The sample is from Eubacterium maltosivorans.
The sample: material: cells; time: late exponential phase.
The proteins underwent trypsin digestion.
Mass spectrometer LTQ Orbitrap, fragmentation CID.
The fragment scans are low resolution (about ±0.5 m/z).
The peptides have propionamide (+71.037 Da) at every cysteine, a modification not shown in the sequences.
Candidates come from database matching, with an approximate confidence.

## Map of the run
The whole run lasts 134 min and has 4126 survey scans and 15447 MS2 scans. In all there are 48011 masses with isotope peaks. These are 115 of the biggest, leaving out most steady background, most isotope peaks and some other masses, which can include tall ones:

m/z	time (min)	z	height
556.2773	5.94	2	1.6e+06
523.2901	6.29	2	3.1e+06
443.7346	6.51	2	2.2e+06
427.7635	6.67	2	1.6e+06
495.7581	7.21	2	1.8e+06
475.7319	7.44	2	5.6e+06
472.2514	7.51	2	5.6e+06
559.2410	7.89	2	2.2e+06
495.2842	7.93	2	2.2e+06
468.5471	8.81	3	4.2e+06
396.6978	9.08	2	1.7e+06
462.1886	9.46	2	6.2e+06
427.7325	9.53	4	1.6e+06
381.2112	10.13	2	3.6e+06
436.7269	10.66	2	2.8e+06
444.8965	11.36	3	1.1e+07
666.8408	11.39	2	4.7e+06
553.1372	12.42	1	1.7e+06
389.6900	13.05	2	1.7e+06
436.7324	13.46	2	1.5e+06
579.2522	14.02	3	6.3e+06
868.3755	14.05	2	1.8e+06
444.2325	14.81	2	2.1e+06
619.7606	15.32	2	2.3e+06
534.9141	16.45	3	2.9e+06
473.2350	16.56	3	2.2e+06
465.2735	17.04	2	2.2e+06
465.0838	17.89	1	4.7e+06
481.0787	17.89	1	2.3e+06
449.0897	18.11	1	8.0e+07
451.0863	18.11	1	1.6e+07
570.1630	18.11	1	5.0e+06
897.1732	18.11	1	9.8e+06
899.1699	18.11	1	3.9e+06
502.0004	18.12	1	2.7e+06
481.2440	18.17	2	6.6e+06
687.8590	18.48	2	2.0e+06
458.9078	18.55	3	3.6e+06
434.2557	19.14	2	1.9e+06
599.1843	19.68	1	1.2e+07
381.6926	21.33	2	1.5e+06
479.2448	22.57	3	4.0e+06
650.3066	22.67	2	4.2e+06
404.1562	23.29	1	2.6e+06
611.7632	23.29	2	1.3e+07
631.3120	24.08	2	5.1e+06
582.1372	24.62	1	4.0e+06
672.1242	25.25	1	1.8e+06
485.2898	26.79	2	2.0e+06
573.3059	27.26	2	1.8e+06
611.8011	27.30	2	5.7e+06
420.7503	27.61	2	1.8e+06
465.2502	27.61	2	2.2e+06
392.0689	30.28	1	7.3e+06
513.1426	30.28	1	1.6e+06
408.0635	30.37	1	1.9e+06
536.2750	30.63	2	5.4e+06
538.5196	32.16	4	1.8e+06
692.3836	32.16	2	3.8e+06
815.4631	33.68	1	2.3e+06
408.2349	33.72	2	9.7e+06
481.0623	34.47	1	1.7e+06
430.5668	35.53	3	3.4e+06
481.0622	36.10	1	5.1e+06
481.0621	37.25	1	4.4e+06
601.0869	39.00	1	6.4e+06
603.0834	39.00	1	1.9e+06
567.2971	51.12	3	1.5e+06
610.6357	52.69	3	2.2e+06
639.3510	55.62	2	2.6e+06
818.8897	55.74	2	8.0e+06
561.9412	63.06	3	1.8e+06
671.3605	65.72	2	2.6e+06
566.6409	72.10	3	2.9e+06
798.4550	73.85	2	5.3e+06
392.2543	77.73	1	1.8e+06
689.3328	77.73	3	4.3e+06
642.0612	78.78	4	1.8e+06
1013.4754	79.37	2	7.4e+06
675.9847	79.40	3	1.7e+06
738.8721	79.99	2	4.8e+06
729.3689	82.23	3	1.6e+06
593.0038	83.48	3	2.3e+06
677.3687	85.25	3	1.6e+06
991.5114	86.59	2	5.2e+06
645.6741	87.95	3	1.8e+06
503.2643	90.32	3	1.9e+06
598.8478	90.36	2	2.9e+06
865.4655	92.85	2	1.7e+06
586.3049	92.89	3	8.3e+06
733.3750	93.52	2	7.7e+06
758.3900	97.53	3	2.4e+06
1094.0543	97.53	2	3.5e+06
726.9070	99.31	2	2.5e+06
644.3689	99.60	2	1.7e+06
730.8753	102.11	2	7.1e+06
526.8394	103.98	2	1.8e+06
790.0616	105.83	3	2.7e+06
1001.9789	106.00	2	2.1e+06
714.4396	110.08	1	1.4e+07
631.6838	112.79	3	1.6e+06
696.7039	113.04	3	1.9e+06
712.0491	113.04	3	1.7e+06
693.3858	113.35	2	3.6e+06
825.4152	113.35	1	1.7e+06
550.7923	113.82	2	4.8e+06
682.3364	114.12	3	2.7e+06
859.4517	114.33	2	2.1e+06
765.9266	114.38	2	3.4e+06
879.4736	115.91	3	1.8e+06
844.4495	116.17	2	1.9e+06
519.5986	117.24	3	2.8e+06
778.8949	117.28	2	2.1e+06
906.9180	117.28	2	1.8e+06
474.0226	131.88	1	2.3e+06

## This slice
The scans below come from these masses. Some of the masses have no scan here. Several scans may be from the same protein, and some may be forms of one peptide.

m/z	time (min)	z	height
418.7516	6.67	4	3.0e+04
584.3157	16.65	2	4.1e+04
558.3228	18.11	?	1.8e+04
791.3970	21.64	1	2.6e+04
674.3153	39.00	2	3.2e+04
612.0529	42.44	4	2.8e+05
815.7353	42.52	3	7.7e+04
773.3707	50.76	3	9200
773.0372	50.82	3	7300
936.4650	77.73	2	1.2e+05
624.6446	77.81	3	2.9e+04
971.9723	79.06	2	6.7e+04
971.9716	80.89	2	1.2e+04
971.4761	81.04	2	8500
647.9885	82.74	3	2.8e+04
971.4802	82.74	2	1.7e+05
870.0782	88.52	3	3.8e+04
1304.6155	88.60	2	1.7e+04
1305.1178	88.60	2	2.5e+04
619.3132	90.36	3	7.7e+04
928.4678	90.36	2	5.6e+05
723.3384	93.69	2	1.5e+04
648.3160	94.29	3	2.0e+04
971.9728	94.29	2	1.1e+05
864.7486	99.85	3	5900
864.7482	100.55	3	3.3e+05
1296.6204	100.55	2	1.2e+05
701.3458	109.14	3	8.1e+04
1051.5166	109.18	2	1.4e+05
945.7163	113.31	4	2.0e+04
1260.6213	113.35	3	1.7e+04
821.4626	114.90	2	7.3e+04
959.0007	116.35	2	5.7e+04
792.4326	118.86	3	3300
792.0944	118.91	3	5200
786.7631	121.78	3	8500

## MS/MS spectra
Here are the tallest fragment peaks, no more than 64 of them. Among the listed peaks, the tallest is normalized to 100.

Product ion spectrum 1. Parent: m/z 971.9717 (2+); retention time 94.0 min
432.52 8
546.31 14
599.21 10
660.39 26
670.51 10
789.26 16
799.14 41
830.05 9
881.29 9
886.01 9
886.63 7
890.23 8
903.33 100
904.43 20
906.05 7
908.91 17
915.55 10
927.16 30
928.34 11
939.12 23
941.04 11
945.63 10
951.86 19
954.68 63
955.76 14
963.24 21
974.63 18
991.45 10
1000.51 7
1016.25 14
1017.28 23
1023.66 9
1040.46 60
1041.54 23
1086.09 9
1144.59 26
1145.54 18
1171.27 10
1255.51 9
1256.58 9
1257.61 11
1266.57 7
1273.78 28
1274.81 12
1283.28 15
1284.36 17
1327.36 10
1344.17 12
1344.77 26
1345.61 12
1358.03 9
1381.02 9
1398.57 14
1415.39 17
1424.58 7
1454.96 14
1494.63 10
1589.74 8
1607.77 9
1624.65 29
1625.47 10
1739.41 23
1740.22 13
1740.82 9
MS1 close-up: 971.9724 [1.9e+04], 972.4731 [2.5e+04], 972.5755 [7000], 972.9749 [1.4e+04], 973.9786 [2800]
Putative peptide: N[Deamidated]GIELAAEQINENGGIDGK
ID confidence: fairly high
Source protein: Amino acid-binding protein (CPZ25_019040, A0A4P9CEZ6)
Peaks accounted for:
546.31: y6
599.21: b6
660.39: y7
789.26: y8
799.14: b8
886.01: y17++
903.33: y9
904.43: y9 M+1
927.16: b9
928.34: b9 M+1
1016.25: y10
1040.46: b10
1041.54: b10 M+1
1144.59: y11
1145.54: y11 M+1
1255.51: y12-H2O or a12
1266.57: b12-NH3
1344.77: y13
1345.61: y13 M+1
1398.57: y14-NH3
1415.39: y14
1494.63: b15-NH3
1607.77: b16-NH3
1624.65: b16
1625.47: b16 M+1

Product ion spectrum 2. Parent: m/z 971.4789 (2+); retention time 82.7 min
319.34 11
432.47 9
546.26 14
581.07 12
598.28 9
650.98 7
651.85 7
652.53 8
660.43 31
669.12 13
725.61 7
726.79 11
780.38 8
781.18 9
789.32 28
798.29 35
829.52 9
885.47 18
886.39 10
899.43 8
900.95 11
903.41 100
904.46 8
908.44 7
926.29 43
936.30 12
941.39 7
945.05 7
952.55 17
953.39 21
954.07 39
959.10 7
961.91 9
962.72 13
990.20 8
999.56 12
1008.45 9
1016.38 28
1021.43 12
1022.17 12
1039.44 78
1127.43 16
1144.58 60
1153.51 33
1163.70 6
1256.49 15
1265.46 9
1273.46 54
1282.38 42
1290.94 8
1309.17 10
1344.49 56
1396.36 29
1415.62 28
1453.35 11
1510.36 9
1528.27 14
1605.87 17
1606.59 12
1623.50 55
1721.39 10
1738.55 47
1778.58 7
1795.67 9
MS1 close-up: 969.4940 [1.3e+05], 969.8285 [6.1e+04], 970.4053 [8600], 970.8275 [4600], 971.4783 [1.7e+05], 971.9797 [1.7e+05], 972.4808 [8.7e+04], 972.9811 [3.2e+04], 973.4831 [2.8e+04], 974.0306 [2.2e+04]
Against scan 1, this peptide measures about 0.99 Da lighter. Recurring here: that scan's y6, y7, y8, y9, y10, y11, y13 and y14.
Putative peptide: NGIELAAEQINENGGIDGK
ID confidence: high
Source protein: Amino acid-binding protein (CPZ25_019040, A0A4P9CEZ6)
Peaks accounted for:
546.26: y6
581.07: b6-NH3
598.28: b6
660.43: y7
669.12: b7
780.38: b8-H2O
781.18: b8-NH3
789.32: y8
798.29: b8
829.52: y16++
903.41: y9
904.46: y9 M+1
908.44: b9-H2O
926.29: b9
1016.38: y10
1021.43: b10-H2O
1039.44: b10
1127.43: y11-NH3
1144.58: y11
1153.51: b11
1256.49: y12-NH3
1265.46: b12-NH3
1273.46: y12
1282.38: b12
1344.49: y13
1396.36: b13
1415.62: y14
1453.35: b14
1606.59: b16-NH3
1623.50: b16
1738.55: b17
1778.58: b18-NH3
1795.67: b18

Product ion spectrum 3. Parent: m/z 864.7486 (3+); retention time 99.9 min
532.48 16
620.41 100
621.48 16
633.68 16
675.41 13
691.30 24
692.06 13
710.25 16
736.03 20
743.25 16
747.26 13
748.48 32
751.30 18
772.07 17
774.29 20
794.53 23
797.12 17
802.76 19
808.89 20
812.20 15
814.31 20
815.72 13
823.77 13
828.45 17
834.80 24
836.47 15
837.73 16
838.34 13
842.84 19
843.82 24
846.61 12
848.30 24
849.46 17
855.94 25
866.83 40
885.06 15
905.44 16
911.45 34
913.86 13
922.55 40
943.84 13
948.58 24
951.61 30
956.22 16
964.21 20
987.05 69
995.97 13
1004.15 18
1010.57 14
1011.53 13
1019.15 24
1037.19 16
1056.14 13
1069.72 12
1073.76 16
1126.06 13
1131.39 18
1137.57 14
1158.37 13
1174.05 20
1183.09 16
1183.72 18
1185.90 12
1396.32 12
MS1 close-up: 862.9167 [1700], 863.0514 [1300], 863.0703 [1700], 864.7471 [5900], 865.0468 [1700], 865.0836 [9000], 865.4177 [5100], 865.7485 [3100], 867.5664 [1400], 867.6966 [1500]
Putative peptide: SDNMPILTPTSTAADVTEGAPNSFR
ID confidence: low
Source protein: Amino acid-binding protein (CPZ25_019040, A0A4P9CEZ6), if the peptide is right
Peaks accounted for:
620.41: y5
621.48: y5 M+1
691.30: y6
748.48: y7
911.45: y18++
951.61: b19++ or b9-H2O
987.05: b20++

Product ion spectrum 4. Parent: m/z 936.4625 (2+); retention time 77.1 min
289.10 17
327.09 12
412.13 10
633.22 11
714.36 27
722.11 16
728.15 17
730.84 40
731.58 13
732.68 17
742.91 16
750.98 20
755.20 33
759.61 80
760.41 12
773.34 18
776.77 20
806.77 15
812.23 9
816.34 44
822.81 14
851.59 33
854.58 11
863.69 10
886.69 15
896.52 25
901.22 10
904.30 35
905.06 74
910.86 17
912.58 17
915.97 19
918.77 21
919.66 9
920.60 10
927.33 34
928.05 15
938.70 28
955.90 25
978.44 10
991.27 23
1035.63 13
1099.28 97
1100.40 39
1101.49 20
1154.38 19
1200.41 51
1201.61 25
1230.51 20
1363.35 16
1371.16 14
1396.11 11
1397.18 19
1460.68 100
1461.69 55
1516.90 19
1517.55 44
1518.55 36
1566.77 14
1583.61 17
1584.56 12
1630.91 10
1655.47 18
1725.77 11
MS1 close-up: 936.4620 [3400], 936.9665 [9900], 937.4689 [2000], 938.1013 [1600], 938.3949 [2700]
Putative peptide: IGALGPYTGDTAM[Oxidation]YGVAAK
ID confidence: high
Source protein: Amino acid-binding protein (CPZ25_019040, A0A4P9CEZ6)
Peaks accounted for:
289.10: y3
327.09: a4
412.13: b5
730.84: y14++
755.20: y7
759.61: y15++
773.34: b8
806.77: y16-H2O++
812.23: b9-H2O
816.34: y16++
851.59: y17++
1099.28: y11
1100.40: y11 M+1
1200.41: y12
1201.61: y12 M+1
1363.35: y13
1460.68: y14
1461.69: y14 M+1
1517.55: y15
1518.55: y15 M+1
1583.61: b16
1584.56: b16 M+1
1725.77: b18

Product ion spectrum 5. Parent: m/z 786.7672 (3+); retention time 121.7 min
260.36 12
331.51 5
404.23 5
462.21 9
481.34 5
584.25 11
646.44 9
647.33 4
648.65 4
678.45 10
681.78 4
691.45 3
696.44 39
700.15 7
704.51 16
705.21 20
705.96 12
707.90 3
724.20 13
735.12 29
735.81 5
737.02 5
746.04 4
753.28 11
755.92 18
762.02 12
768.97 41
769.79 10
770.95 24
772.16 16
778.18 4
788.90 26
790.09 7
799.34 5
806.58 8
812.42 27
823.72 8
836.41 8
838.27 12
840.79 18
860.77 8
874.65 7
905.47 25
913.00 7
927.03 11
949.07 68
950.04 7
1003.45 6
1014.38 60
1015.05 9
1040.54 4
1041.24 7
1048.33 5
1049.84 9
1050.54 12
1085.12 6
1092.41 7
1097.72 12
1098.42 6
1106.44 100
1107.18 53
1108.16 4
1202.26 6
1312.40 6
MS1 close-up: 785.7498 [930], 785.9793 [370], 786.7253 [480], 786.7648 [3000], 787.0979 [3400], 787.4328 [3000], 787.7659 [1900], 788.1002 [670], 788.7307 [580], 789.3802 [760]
Putative peptide: LRDQDGVVAIVGSVLTGESMAIK
ID confidence: high
Source protein: Amino acid-binding protein (CPZ25_019040, A0A4P9CEZ6)
Peaks accounted for:
462.21: y4
584.25: b11++
646.44: y13++
696.44: b14-H2O++
705.21: b14++
735.12: y7
753.28: b15-NH3++ or b15-H2O++
762.02: b15++
812.42: b16++
836.41: y8
840.79: b17++
905.47: b18++
949.07: b19++
1014.38: b20++
1048.33: y10
1049.84: b21++
1106.44: b22++

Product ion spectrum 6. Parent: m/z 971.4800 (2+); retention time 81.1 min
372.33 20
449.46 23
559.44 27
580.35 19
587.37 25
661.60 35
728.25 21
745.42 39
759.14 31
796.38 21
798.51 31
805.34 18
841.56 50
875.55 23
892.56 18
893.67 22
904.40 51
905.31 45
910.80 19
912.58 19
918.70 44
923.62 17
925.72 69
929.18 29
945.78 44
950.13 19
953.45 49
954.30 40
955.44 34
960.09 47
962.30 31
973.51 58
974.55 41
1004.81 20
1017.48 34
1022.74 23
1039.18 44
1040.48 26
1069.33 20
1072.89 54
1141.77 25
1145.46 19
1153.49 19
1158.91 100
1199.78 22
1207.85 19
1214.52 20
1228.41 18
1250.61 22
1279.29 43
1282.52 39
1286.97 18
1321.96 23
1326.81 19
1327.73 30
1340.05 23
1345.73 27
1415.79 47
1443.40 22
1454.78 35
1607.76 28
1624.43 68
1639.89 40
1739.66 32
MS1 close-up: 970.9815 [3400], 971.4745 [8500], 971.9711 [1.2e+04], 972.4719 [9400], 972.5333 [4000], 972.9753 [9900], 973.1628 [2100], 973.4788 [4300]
Same precursor as scan 2, but 2 min earlier. Shared peaks include that scan's b8, b11, b12 and y14.
Putative peptide: NGIELAAEQINENGGIDGK
ID confidence: fairly high
Source protein: Amino acid-binding protein (CPZ25_019040, A0A4P9CEZ6)
Peaks accounted for:
580.35: b6-H2O
798.51: b8
962.30: p-H2O++
1153.49: b11
1282.52: b12
1415.79: y14

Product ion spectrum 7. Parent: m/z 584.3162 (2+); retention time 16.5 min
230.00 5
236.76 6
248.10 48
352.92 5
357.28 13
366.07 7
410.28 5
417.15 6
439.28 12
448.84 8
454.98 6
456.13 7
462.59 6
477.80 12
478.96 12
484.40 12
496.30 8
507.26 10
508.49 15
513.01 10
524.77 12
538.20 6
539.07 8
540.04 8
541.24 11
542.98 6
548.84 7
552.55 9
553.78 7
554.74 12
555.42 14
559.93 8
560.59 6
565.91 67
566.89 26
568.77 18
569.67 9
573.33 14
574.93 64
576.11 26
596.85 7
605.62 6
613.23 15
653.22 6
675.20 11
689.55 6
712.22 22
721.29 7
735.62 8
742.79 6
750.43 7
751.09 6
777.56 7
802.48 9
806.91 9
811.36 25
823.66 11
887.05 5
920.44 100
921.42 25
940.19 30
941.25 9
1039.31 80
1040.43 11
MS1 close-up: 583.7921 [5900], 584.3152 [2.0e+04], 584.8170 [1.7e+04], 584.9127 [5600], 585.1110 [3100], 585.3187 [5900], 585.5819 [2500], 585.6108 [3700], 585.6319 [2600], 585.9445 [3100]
Putative peptide: KVEVVSYDTK
ID confidence: high
Source protein: Amino acid-binding protein (CPZ25_019040, A0A4P9CEZ6)
Peaks accounted for:
230.00: y2-H2O
248.10: y2
357.28: b3
439.28: b4-NH3
456.13: b4
538.20: b5-NH3
555.42: b5
574.93: p-H2O++
613.23: y5
712.22: y6
811.36: y7
920.44: b8
921.42: b8 M+1
940.19: y8
941.25: y8 M+1
1039.31: y9
1040.43: y9 M+1

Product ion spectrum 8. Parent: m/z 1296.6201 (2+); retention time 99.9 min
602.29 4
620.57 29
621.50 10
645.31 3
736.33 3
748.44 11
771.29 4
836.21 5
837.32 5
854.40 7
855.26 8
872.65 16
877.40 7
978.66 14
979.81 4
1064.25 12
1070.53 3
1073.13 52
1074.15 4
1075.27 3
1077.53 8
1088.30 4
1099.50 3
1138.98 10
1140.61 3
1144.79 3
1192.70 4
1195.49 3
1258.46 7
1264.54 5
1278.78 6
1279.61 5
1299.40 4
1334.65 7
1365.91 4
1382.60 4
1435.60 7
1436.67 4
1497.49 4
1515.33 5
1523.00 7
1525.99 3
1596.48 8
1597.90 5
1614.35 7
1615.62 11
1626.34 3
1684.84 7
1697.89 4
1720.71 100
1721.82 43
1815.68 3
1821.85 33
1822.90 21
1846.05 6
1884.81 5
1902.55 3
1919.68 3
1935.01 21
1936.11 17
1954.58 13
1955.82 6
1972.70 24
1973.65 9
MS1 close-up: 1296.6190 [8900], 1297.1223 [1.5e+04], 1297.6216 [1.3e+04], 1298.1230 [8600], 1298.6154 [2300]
Putative peptide: SDNMPILTPTSTAADVTEGAPNSFR
ID confidence: high
Source protein: Amino acid-binding protein (CPZ25_019040, A0A4P9CEZ6)
Peaks accounted for:
602.29: y5-H2O
620.57: y5
621.50: y5 M+1
748.44: y7
771.29: b7
854.40: b8-H2O
855.26: b8-NH3
872.65: b8
877.40: y8
978.66: y9
979.81: y9 M+1
1064.25: y21-H2O++
1070.53: b10
1073.13: y21++
1077.53: y10
1138.98: y22++
1140.61: b11-NH3
1192.70: y11
1258.46: b12
1334.65: y13
1382.60: b14-H2O
1435.60: y14
1436.67: y14 M+1
1597.90: b16-NH3
1697.89: b17-H2O
1720.71: y17
1721.82: y17 M+1
1821.85: y18
1822.90: y18 M+1
1884.81: b19-NH3
1935.01: y19
1936.11: y19 M+1
1972.70: b20
1973.65: b20 M+1

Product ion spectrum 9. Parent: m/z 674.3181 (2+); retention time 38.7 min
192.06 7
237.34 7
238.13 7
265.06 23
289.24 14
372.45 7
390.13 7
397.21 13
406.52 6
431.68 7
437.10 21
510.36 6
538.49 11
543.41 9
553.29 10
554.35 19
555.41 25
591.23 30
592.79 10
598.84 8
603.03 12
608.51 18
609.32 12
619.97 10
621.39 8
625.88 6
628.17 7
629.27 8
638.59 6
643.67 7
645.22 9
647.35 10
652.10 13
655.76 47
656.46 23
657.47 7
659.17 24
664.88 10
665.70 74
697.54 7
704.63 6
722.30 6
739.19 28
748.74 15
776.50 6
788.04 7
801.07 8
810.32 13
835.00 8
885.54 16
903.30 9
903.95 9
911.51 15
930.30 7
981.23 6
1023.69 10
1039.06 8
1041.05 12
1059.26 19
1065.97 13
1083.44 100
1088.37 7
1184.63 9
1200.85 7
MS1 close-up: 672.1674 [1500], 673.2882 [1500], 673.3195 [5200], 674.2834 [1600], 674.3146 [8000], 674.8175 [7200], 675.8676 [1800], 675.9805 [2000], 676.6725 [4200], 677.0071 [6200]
Putative peptide: YTGDTAMYGVAAK
ID confidence: high
Source protein: Amino acid-binding protein (CPZ25_019040, A0A4P9CEZ6)
Peaks accounted for:
265.06: b2
289.24: y3
437.10: b4
510.36: a5
591.23: b6-H2O or y6-NH3
592.79: y12++
608.51: y6
665.70: p-H2O++
739.19: y7
810.32: y8
903.30: b8
911.51: y9
1059.26: b10
1083.44: y11
1184.63: y12

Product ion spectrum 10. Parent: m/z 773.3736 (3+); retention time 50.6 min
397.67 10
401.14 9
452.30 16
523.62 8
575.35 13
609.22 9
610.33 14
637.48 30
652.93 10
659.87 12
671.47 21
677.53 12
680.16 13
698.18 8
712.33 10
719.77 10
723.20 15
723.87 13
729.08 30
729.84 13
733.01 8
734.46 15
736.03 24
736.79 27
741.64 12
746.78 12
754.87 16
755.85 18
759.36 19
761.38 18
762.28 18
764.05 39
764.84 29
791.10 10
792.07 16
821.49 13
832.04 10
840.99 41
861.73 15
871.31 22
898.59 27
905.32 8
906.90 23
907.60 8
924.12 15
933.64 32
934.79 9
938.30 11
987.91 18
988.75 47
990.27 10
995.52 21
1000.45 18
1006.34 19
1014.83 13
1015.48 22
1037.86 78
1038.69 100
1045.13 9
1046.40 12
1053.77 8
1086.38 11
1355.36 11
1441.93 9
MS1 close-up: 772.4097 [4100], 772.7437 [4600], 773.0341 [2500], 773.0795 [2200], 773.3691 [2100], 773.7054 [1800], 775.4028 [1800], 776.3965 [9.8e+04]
Putative peptide: VEVVSYDTKGDSTEAVNAYNR picked at isotope +1
ID confidence: high
Source protein: Amino acid-binding protein (CPZ25_019040, A0A4P9CEZ6)
Peaks accounted for:
452.30: y3
523.62: y4
637.48: y5
677.53: b6
840.99: b16++
933.64: b18++
995.52: y18++
1006.34: b19-H2O++
1037.86: y9
1045.13: y19++

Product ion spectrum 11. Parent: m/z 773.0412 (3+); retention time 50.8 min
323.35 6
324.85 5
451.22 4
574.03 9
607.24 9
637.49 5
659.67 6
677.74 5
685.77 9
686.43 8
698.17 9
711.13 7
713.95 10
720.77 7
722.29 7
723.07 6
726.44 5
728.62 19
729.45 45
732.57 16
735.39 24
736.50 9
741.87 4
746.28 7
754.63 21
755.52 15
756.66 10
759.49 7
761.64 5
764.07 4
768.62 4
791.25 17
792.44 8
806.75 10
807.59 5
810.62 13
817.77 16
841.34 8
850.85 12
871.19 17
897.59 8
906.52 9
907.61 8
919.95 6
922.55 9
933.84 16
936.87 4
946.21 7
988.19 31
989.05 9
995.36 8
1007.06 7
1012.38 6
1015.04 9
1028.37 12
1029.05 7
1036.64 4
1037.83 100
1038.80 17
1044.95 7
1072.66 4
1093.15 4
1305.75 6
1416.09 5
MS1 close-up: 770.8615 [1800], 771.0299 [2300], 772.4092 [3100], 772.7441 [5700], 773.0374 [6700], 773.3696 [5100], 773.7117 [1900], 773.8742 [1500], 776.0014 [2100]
Putative peptide: VEVVSYDTKGDSTEAVNAYNR
ID confidence: high
Source protein: Amino acid-binding protein (CPZ25_019040, A0A4P9CEZ6)
Peaks accounted for:
637.49: y5
791.25: b15++
933.84: b18++
946.21: y17++
995.36: y18++
1015.04: b19++
1037.83: y9
1038.80: y9 M+1
1044.95: y19++

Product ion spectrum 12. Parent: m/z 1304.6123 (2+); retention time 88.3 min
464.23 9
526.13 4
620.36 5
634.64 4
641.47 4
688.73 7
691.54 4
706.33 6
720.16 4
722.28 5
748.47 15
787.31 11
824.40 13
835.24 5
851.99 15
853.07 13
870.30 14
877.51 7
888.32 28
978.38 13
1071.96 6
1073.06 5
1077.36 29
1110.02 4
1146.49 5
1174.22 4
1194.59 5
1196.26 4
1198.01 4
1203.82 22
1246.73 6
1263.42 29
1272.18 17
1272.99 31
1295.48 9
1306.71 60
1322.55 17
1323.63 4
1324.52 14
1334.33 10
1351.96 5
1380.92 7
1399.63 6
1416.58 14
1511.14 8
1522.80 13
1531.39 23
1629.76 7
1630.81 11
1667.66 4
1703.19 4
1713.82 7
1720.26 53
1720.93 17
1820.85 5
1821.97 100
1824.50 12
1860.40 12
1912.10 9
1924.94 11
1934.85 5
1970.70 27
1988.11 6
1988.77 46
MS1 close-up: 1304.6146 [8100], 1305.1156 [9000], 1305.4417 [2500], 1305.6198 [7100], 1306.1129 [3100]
Compared with scan 8, the neutral mass is about 15.98 Da heavier. Recurring here: scan 8's y7, y8, y9, y10, y13, y17, y18 and y19. Shifted by that mass, divided by the ion's charge: scan 8's b7 to 787.31, b8 to 888.32, b20 to 1988.77, y22++ to 1146.49.
Putative peptide: SDNM[Oxidation]PILTPTSTAADVTEGAPNSFR
ID confidence: high
Source protein: Amino acid-binding protein (CPZ25_019040, A0A4P9CEZ6)
Peaks accounted for:
464.23: b4
620.36: y5
748.47: y7
787.31: b7
851.99: y17-H2O++
870.30: b8-H2O
877.51: y8
888.32: b8
978.38: y9
1077.36: y10
1146.49: y22++
1194.59: y23-H2O++
1203.82: y23++
1263.42: y12
1295.48: p-H2O++
1334.33: y13
1399.63: b14-NH3
1416.58: b14
1522.80: y15
1531.39: b15
1630.81: b16
1713.82: b17-H2O
1720.93: y17
1821.97: y18
1934.85: y19
1970.70: b20-H2O
1988.77: b20

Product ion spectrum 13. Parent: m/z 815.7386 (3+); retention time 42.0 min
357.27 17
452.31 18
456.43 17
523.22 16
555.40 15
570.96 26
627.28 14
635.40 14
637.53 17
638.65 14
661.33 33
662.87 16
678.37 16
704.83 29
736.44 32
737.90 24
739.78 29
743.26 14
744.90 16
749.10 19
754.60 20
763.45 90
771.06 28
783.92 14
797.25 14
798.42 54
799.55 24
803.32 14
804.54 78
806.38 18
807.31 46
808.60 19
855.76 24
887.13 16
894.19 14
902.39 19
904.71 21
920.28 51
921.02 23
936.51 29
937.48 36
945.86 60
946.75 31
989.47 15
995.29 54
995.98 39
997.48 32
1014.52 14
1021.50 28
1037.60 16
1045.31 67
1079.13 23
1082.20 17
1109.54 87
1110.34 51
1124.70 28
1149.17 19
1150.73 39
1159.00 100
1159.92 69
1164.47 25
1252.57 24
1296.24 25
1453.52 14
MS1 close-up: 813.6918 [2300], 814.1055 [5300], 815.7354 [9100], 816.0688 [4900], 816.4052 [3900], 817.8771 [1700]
Relative to scan 11, the neutral mass is about 128.09 Da heavier. Recurring here: scan 11's y5, y9, y17++, y18++ and y19++. Shifted by that mass, divided by the ion's charge: scan 11's b15++ to 855.76 (b16++ here), b18++ to 997.48 (b19++ here), b19++ to 1079.13 (b20++ here).
Putative peptide: KVEVVSYDTKGDSTEAVNAYNR
ID confidence: high
Source protein: Amino acid-binding protein (CPZ25_019040, A0A4P9CEZ6)
Peaks accounted for:
357.27: b3
452.31: y3
456.43: b4
523.22: y4
555.40: b5
570.96: b16+++
637.53: y5
661.33: b12++
704.83: b13++
736.44: y6
763.45: y14++
807.31: y7
855.76: b16++
902.39: y16++ or b8-H2O
920.28: b8
936.51: y8
945.86: y17++
995.29: y18++
997.48: b19++
1021.50: b9
1037.60: y9
1045.31: y19++
1079.13: b20++
1109.54: y20++
1124.70: y10
1159.00: y21++

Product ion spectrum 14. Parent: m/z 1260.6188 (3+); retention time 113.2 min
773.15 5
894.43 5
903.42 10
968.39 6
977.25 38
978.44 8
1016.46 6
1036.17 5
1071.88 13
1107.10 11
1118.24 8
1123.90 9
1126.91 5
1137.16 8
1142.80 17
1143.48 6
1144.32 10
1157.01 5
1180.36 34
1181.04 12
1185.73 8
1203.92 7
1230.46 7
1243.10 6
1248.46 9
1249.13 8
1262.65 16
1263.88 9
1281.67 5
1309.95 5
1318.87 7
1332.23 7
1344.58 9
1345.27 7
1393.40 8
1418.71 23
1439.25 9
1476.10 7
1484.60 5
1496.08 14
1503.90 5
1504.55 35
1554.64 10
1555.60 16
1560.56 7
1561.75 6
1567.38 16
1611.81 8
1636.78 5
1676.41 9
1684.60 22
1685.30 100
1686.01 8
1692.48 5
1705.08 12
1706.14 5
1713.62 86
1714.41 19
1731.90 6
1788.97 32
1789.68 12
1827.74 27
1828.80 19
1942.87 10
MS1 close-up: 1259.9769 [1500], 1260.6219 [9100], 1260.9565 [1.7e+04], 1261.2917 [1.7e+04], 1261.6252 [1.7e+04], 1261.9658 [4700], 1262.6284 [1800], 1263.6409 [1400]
Against scan 1, this peptide measures about 1836.91 Da heavier. Shared peaks include that scan's y9, y10, y11 and y13.
Putative peptide: IGALGPYTGDTAMYGVAAKN[Deamidated]GIELAAEQINENGGIDGK
ID confidence: fairly high
Source protein: Amino acid-binding protein (CPZ25_019040, A0A4P9CEZ6)
Peaks accounted for:
773.15: b8
903.42: y9
977.25: b20++
1016.46: y10
1036.17: y20++
1071.88: y21++
1107.10: y22++
1142.80: y34+++
1144.32: y11
1180.36: y35+++
1203.92: y36+++
1230.46: b13-H2O
1248.46: b13
1332.23: y26++
1344.58: y13
1393.40: b14-H2O
1439.25: b29++
1496.08: b30++
1504.55: y30++
1554.64: y31++
1560.56: b31++
1567.38: b16
1685.30: y33++
1713.62: y34++
1788.97: b36++
1827.74: y18
1828.80: y18 M+1
1942.87: y19

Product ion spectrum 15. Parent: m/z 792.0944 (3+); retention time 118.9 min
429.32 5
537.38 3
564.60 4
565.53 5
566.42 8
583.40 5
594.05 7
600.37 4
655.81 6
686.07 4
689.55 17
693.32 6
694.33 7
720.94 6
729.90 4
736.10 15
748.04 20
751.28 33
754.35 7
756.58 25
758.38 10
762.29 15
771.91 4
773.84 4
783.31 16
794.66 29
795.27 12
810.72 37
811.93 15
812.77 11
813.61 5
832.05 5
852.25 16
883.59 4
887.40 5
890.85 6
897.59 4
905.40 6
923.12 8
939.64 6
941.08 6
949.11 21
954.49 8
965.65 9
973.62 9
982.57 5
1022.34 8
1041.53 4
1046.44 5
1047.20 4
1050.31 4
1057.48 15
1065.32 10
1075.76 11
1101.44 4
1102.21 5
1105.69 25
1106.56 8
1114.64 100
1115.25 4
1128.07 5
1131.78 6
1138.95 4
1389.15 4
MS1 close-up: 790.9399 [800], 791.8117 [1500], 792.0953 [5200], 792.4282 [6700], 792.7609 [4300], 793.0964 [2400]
Relative to scan 5, this peptide measures about 15.98 Da heavier. The peaks in common include scan 5's b15++, b18++ and b19++. Shifted by that mass, divided by the ion's charge: that scan's b20++ to 1022.34, b22++ to 1114.64, y7 to 751.28, y8 to 852.25.
Putative peptide: LRDQDGVVAIVGSVLTGESM[Oxidation]AIK
ID confidence: high
Source protein: Amino acid-binding protein (CPZ25_019040, A0A4P9CEZ6)
Peaks accounted for:
655.81: b13++
694.33: y6
751.28: y7
762.29: b15++
852.25: y8
883.59: b8
905.40: b18++
949.11: b19++
954.49: b9
965.65: y9
1022.34: b20++
1046.44: y10-H2O
1105.69: b22-H2O++
1114.64: b22++

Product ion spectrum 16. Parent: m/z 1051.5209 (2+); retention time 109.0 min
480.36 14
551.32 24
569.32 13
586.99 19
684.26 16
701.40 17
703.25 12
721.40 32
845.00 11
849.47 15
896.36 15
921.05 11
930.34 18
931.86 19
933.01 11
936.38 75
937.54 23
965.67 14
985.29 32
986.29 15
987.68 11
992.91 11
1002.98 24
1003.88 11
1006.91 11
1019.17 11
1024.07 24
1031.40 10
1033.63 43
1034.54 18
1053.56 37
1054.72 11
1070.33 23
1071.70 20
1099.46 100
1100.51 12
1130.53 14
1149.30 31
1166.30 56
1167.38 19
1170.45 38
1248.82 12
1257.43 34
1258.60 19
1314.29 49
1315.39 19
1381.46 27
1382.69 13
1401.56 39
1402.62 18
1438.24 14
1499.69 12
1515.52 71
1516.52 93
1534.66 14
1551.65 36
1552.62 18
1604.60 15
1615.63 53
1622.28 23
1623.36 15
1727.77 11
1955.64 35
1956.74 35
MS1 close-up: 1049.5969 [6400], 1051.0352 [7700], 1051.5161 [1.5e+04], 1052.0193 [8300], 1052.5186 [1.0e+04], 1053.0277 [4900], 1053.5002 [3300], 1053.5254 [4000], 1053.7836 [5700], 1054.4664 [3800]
Putative peptide: TAAMLVNSGSAYSQGLADAFK
ID confidence: high
Source protein: Amino acid-binding protein (CPZ25_019040, A0A4P9CEZ6)
Peaks accounted for:
480.36: y4
551.32: y5
569.32: b6-H2O
586.99: b6
684.26: b7-NH3
701.40: b7 or y14++
703.25: y7-H2O
721.40: y7
849.47: y8
921.05: y18-H2O++
936.38: y9
937.54: y9 M+1
965.67: y19++
985.29: b11-H2O
986.29: b11-H2O M+1
1099.46: y10
1100.51: y10 M+1
1166.30: b12
1167.38: b12 M+1
1170.45: y11
1257.43: y12
1258.60: y12 M+1
1314.29: y13
1315.39: y13 M+1
1381.46: b14
1401.56: y14
1402.62: y14 M+1
1515.52: y15
1534.66: b16-NH3
1551.65: b16
1552.62: b16 M+1
1604.60: b17-H2O
1727.77: y17
1955.64: b20
1956.74: b20 M+1

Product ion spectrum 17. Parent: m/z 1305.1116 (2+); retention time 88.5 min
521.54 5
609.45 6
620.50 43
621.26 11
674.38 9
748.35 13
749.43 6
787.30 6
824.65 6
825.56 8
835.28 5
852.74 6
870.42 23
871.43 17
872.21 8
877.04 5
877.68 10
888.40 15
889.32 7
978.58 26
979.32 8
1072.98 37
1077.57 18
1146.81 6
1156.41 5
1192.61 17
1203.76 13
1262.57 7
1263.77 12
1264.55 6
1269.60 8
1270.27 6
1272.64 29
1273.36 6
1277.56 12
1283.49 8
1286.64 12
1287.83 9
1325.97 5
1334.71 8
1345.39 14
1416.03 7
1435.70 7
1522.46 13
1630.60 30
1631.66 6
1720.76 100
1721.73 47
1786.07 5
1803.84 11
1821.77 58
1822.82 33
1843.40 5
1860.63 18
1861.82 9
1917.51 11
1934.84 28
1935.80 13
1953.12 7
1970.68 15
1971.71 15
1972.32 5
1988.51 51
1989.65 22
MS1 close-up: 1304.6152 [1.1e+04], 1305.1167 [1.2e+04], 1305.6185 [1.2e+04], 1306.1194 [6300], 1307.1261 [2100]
Putative peptide: SDNM[Oxidation]PILTPTSTAADVTEGAPNSFR picked at isotope +1
ID confidence: high
Source protein: Amino acid-binding protein (CPZ25_019040, A0A4P9CEZ6)
Peaks accounted for:
620.50: y5
674.38: b6 or y6-NH3
748.35: y7
749.43: y7 M+1
787.30: b7
870.42: b8-H2O
888.40: b8
889.32: b8 M+1
978.58: y9
1072.98: y21++
1077.57: y10
1146.81: y22++
1156.41: b11-NH3
1192.61: y11
1203.76: y23++
1263.77: y12
1334.71: y13
1345.39: b13
1435.70: y14
1522.46: y15
1630.60: b16
1631.66: b16 M+1
1720.76: y17
1721.73: y17 M+1
1803.84: y18-H2O
1821.77: y18
1822.82: y18 M+1
1860.63: b18
1861.82: b18 M+1
1934.84: y19
1935.80: y19 M+1
1970.68: b20-H2O
1971.71: b20-H2O M+1

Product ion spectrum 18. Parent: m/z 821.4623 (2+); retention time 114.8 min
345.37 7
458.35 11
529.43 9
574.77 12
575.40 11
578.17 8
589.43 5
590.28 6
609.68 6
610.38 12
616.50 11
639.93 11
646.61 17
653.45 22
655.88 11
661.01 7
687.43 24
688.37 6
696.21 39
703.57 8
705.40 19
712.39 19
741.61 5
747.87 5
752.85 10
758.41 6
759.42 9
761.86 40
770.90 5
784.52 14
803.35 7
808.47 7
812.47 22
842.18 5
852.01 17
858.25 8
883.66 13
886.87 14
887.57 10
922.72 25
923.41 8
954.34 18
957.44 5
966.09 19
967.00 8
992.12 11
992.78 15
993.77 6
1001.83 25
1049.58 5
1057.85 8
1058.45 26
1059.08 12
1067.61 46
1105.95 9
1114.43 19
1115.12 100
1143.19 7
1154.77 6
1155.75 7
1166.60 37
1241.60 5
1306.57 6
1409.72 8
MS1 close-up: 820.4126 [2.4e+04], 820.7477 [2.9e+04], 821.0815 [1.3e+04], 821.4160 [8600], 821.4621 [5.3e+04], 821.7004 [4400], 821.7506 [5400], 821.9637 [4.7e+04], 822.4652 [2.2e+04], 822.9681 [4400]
Relative to scan 5, this peptide measures about 716.37 Da lighter. The peaks in common include that scan's b14++ and b15++. Shifted by that mass, divided by the ion's charge: scan 5's b20++ to 655.88 (b13++ here).
Putative peptide: LRDQDGVVAIVGSVLT
ID confidence: high
Source protein: Amino acid-binding protein (CPZ25_019040, A0A4P9CEZ6)
Peaks accounted for:
458.35: y5-H2O
575.40: y6
610.38: b5-H2O
655.88: b13++
705.40: b14++
741.61: y8-H2O
759.42: y8
761.86: b15++
784.52: b7
812.47: p-H2O++
883.66: b8
954.34: b9
957.44: y10
1049.58: b10-H2O
1067.61: b10
1166.60: b11
1409.72: b14

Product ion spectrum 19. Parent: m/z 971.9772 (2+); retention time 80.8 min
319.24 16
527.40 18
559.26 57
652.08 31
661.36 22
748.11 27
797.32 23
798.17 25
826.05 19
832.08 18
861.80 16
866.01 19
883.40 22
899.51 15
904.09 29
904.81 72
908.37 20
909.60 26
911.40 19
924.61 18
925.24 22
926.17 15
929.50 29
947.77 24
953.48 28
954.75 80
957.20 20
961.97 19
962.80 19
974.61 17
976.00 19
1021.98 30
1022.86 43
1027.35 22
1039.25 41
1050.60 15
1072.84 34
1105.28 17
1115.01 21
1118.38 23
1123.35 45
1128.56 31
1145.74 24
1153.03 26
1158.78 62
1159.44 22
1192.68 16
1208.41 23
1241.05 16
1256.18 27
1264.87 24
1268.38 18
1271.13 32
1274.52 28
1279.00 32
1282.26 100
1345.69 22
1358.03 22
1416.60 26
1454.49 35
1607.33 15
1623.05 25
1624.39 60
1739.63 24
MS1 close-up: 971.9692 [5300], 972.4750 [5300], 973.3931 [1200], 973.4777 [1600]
Against scan 2, this peptide measures about 1.00 Da heavier. The peaks in common include that scan's b8, b10 and b12.
Putative peptide: NGIELAAEQINEN[Deamidated]GGIDGK
ID confidence: fairly high
Source protein: Amino acid-binding protein (CPZ25_019040, A0A4P9CEZ6)
Peaks accounted for:
652.08: b7-NH3
798.17: b8
904.09: y9
908.37: b9-H2O
1039.25: b10
1274.52: y12
1282.26: b12
1416.60: y14
1454.49: b14
1624.39: b16
1739.63: b17

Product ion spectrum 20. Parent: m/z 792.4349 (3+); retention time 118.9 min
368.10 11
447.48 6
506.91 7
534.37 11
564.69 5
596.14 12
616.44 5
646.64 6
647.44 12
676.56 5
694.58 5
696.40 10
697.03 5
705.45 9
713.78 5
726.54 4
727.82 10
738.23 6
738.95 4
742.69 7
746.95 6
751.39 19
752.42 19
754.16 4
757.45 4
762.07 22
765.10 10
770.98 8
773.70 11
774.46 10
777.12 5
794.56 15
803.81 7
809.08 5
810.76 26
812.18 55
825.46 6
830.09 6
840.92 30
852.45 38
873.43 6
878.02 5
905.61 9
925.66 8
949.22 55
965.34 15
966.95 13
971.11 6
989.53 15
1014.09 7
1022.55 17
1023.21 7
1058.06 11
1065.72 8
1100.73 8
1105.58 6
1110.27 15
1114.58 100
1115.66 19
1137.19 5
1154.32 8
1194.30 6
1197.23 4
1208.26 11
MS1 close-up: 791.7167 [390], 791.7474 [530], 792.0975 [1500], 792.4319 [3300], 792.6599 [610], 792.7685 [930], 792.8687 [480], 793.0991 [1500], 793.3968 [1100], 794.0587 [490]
Putative peptide: LRDQDGVVAIVGSVLTGESM[Oxidation]AIK picked at isotope +1
ID confidence: high
Source protein: Amino acid-binding protein (CPZ25_019040, A0A4P9CEZ6)
Peaks accounted for:
368.10: b3-NH3
534.37: b10++
696.40: b14-H2O++
705.45: b14++
751.39: y7
762.07: b15++
812.18: b16++
840.92: b17++
852.45: y8
905.61: b18++
949.22: b19++
965.34: y9
1022.55: b20++
1058.06: b21++
1114.58: b22++

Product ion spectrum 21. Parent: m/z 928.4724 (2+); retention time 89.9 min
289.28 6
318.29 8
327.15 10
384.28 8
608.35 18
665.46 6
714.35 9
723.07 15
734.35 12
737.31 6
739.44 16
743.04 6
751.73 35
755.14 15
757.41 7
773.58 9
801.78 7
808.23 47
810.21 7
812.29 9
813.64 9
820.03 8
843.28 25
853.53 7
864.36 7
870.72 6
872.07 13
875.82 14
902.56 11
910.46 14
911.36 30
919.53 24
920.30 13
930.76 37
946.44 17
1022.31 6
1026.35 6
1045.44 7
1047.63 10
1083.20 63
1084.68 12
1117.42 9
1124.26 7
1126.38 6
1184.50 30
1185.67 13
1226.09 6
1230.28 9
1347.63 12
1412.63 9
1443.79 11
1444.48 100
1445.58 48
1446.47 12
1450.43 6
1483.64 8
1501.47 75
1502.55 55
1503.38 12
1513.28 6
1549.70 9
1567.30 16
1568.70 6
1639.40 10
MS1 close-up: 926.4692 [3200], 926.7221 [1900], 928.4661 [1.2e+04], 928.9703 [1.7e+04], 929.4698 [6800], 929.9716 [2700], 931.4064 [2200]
Compared with scan 4, the neutral mass is about 15.98 Da lighter. The peaks in common include that scan's y3. Shifted by that mass: scan 4's y7 to 739.44, y11 to 1083.20, y12 to 1184.50, y13 to 1347.63, y14 to 1444.48.
Putative peptide: IGALGPYTGDTAMYGVAAK
ID confidence: high
Source protein: Amino acid-binding protein (CPZ25_019040, A0A4P9CEZ6)
Peaks accounted for:
289.28: y3
327.15: a4
384.28: a5
608.35: y6
665.46: y13-H2O++
723.07: y14++
739.44: y7
751.73: y15++
755.14: b8-H2O
808.23: y16++
810.21: y8
812.29: b9-H2O
843.28: y17++
872.07: y18++
911.36: y9
919.53: p-H2O++
1026.35: y10
1083.20: y11
1117.42: b12
1184.50: y12
1185.67: y12 M+1
1347.63: y13
1444.48: y14
1445.58: y14 M+1
1450.43: b15-H2O
1483.64: y15-H2O
1501.47: y15
1502.55: y15 M+1
1549.70: b16-H2O

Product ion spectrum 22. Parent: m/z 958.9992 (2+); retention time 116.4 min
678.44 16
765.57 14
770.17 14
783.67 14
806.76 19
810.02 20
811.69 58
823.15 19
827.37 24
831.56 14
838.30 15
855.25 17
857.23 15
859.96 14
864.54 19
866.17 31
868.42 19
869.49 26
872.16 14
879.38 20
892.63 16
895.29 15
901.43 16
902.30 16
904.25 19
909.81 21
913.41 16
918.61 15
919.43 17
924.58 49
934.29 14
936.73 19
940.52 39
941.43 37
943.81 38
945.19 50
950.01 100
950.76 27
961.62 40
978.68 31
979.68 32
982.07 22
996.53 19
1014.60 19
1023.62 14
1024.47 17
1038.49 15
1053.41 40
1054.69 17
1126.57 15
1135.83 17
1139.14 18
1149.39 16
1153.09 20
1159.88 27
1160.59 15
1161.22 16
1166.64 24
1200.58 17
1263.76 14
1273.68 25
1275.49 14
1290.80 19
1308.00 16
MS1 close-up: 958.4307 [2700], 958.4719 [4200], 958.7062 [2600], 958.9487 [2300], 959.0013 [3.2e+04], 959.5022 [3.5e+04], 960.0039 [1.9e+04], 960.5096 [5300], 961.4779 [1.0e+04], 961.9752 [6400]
Putative peptide: not identified

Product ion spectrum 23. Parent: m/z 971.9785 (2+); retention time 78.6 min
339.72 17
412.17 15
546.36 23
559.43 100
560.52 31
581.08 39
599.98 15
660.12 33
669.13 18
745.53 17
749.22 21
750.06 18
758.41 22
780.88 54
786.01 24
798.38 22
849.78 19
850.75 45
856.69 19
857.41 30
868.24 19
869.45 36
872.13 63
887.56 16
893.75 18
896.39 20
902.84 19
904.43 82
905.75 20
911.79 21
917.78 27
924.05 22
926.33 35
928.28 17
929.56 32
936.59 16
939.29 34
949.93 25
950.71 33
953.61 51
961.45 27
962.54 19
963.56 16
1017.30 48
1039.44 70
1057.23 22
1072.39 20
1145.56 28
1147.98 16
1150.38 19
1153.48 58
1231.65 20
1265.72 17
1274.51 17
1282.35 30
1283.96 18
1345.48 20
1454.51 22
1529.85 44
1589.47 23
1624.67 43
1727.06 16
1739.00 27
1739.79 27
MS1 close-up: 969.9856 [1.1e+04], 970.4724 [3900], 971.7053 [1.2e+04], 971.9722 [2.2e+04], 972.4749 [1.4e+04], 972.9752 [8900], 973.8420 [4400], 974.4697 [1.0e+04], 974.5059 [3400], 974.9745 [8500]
Same precursor as scan 19, but 2 min earlier. Shared peaks include that scan's b8, b10, b12, b14, b16, y9 and y12.
Putative peptide: NGIELAAEQINEN[Deamidated]GGIDGK
ID confidence: medium
Other candidates: NGIELAAEQIN[Deamidated]ENGGIDGK, very low
The fragments leave the site open.
Source protein: Amino acid-binding protein (CPZ25_019040, A0A4P9CEZ6)
Peaks accounted for (best match):
546.36: y6
581.08: b6-NH3
669.13: b7
798.38: b8
904.43: y9
926.33: b9
1017.30: y10
1039.44: b10
1145.56: y11
1153.48: b11
1274.51: y12
1282.35: b12
1345.48: y13
1454.51: b14
1529.85: y15
1624.67: b16

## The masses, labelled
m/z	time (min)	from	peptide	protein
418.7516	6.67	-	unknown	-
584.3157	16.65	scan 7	KVEVVSYDTK	Amino acid-binding protein (A0A4P9CEZ6)
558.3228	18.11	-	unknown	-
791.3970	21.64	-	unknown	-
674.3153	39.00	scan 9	YTGDTAMYGVAAK	Amino acid-binding protein (A0A4P9CEZ6)
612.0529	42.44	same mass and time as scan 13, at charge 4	KVEVVSYDTKGDSTEAVNAYNR	Amino acid-binding protein (A0A4P9CEZ6)
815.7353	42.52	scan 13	KVEVVSYDTKGDSTEAVNAYNR	Amino acid-binding protein (A0A4P9CEZ6)
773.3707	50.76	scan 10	VEVVSYDTKGDSTEAVNAYNR picked at isotope +1	Amino acid-binding protein (A0A4P9CEZ6)
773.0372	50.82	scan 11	VEVVSYDTKGDSTEAVNAYNR	Amino acid-binding protein (A0A4P9CEZ6)
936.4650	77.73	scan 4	IGALGPYTGDTAM[Oxidation]YGVAAK	Amino acid-binding protein (A0A4P9CEZ6)
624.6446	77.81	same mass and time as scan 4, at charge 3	IGALGPYTGDTAM[Oxidation]YGVAAK	Amino acid-binding protein (A0A4P9CEZ6)
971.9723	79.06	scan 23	NGIELAAEQINEN[Deamidated]GGIDGK (site uncertain)	Amino acid-binding protein (A0A4P9CEZ6)
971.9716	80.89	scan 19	NGIELAAEQINEN[Deamidated]GGIDGK	Amino acid-binding protein (A0A4P9CEZ6)
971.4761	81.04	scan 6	NGIELAAEQINENGGIDGK	Amino acid-binding protein (A0A4P9CEZ6)
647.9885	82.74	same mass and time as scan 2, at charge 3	NGIELAAEQINENGGIDGK	Amino acid-binding protein (A0A4P9CEZ6)
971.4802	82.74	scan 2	NGIELAAEQINENGGIDGK	Amino acid-binding protein (A0A4P9CEZ6)
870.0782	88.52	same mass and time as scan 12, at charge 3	SDNM[Oxidation]PILTPTSTAADVTEGAPNSFR	Amino acid-binding protein (A0A4P9CEZ6)
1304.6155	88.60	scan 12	SDNM[Oxidation]PILTPTSTAADVTEGAPNSFR	Amino acid-binding protein (A0A4P9CEZ6)
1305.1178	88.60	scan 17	SDNM[Oxidation]PILTPTSTAADVTEGAPNSFR picked at isotope +1	Amino acid-binding protein (A0A4P9CEZ6)
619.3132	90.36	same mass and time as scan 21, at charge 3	IGALGPYTGDTAMYGVAAK	Amino acid-binding protein (A0A4P9CEZ6)
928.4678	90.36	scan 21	IGALGPYTGDTAMYGVAAK	Amino acid-binding protein (A0A4P9CEZ6)
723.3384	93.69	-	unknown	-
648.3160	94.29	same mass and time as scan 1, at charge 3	N[Deamidated]GIELAAEQINENGGIDGK	Amino acid-binding protein (A0A4P9CEZ6)
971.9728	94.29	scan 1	N[Deamidated]GIELAAEQINENGGIDGK	Amino acid-binding protein (A0A4P9CEZ6)
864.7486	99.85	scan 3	SDNMPILTPTSTAADVTEGAPNSFR (uncertain)	Amino acid-binding protein (A0A4P9CEZ6), if the peptide is right
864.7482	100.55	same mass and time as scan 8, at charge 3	SDNMPILTPTSTAADVTEGAPNSFR	Amino acid-binding protein (A0A4P9CEZ6)
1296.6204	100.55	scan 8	SDNMPILTPTSTAADVTEGAPNSFR	Amino acid-binding protein (A0A4P9CEZ6)
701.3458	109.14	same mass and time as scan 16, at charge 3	TAAMLVNSGSAYSQGLADAFK	Amino acid-binding protein (A0A4P9CEZ6)
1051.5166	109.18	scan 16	TAAMLVNSGSAYSQGLADAFK	Amino acid-binding protein (A0A4P9CEZ6)
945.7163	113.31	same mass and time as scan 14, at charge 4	IGALGPYTGDTAMYGVAAKN[Deamidated]GIELAAEQINENGGIDGK	Amino acid-binding protein (A0A4P9CEZ6)
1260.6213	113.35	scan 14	IGALGPYTGDTAMYGVAAKN[Deamidated]GIELAAEQINENGGIDGK	Amino acid-binding protein (A0A4P9CEZ6)
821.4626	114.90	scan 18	LRDQDGVVAIVGSVLT	Amino acid-binding protein (A0A4P9CEZ6)
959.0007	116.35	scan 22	unknown	-
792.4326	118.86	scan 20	LRDQDGVVAIVGSVLTGESM[Oxidation]AIK picked at isotope +1	Amino acid-binding protein (A0A4P9CEZ6)
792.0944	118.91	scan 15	LRDQDGVVAIVGSVLTGESM[Oxidation]AIK	Amino acid-binding protein (A0A4P9CEZ6)
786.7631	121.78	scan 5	LRDQDGVVAIVGSVLTGESMAIK	Amino acid-binding protein (A0A4P9CEZ6)

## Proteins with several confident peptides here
- Scans 1, 2, 4, 5, 6, 7, 8, 9, 10, 11, 12, 13, 14, 15, 16, 17, 18, 19, 20, 21 and 23: 11 peptides of Amino acid-binding protein (CPZ25_019040, A0A4P9CEZ6). These scans cover residues 38-120, 125-149 and 177-197 of its 388 residues. Scan 3 may belong here too.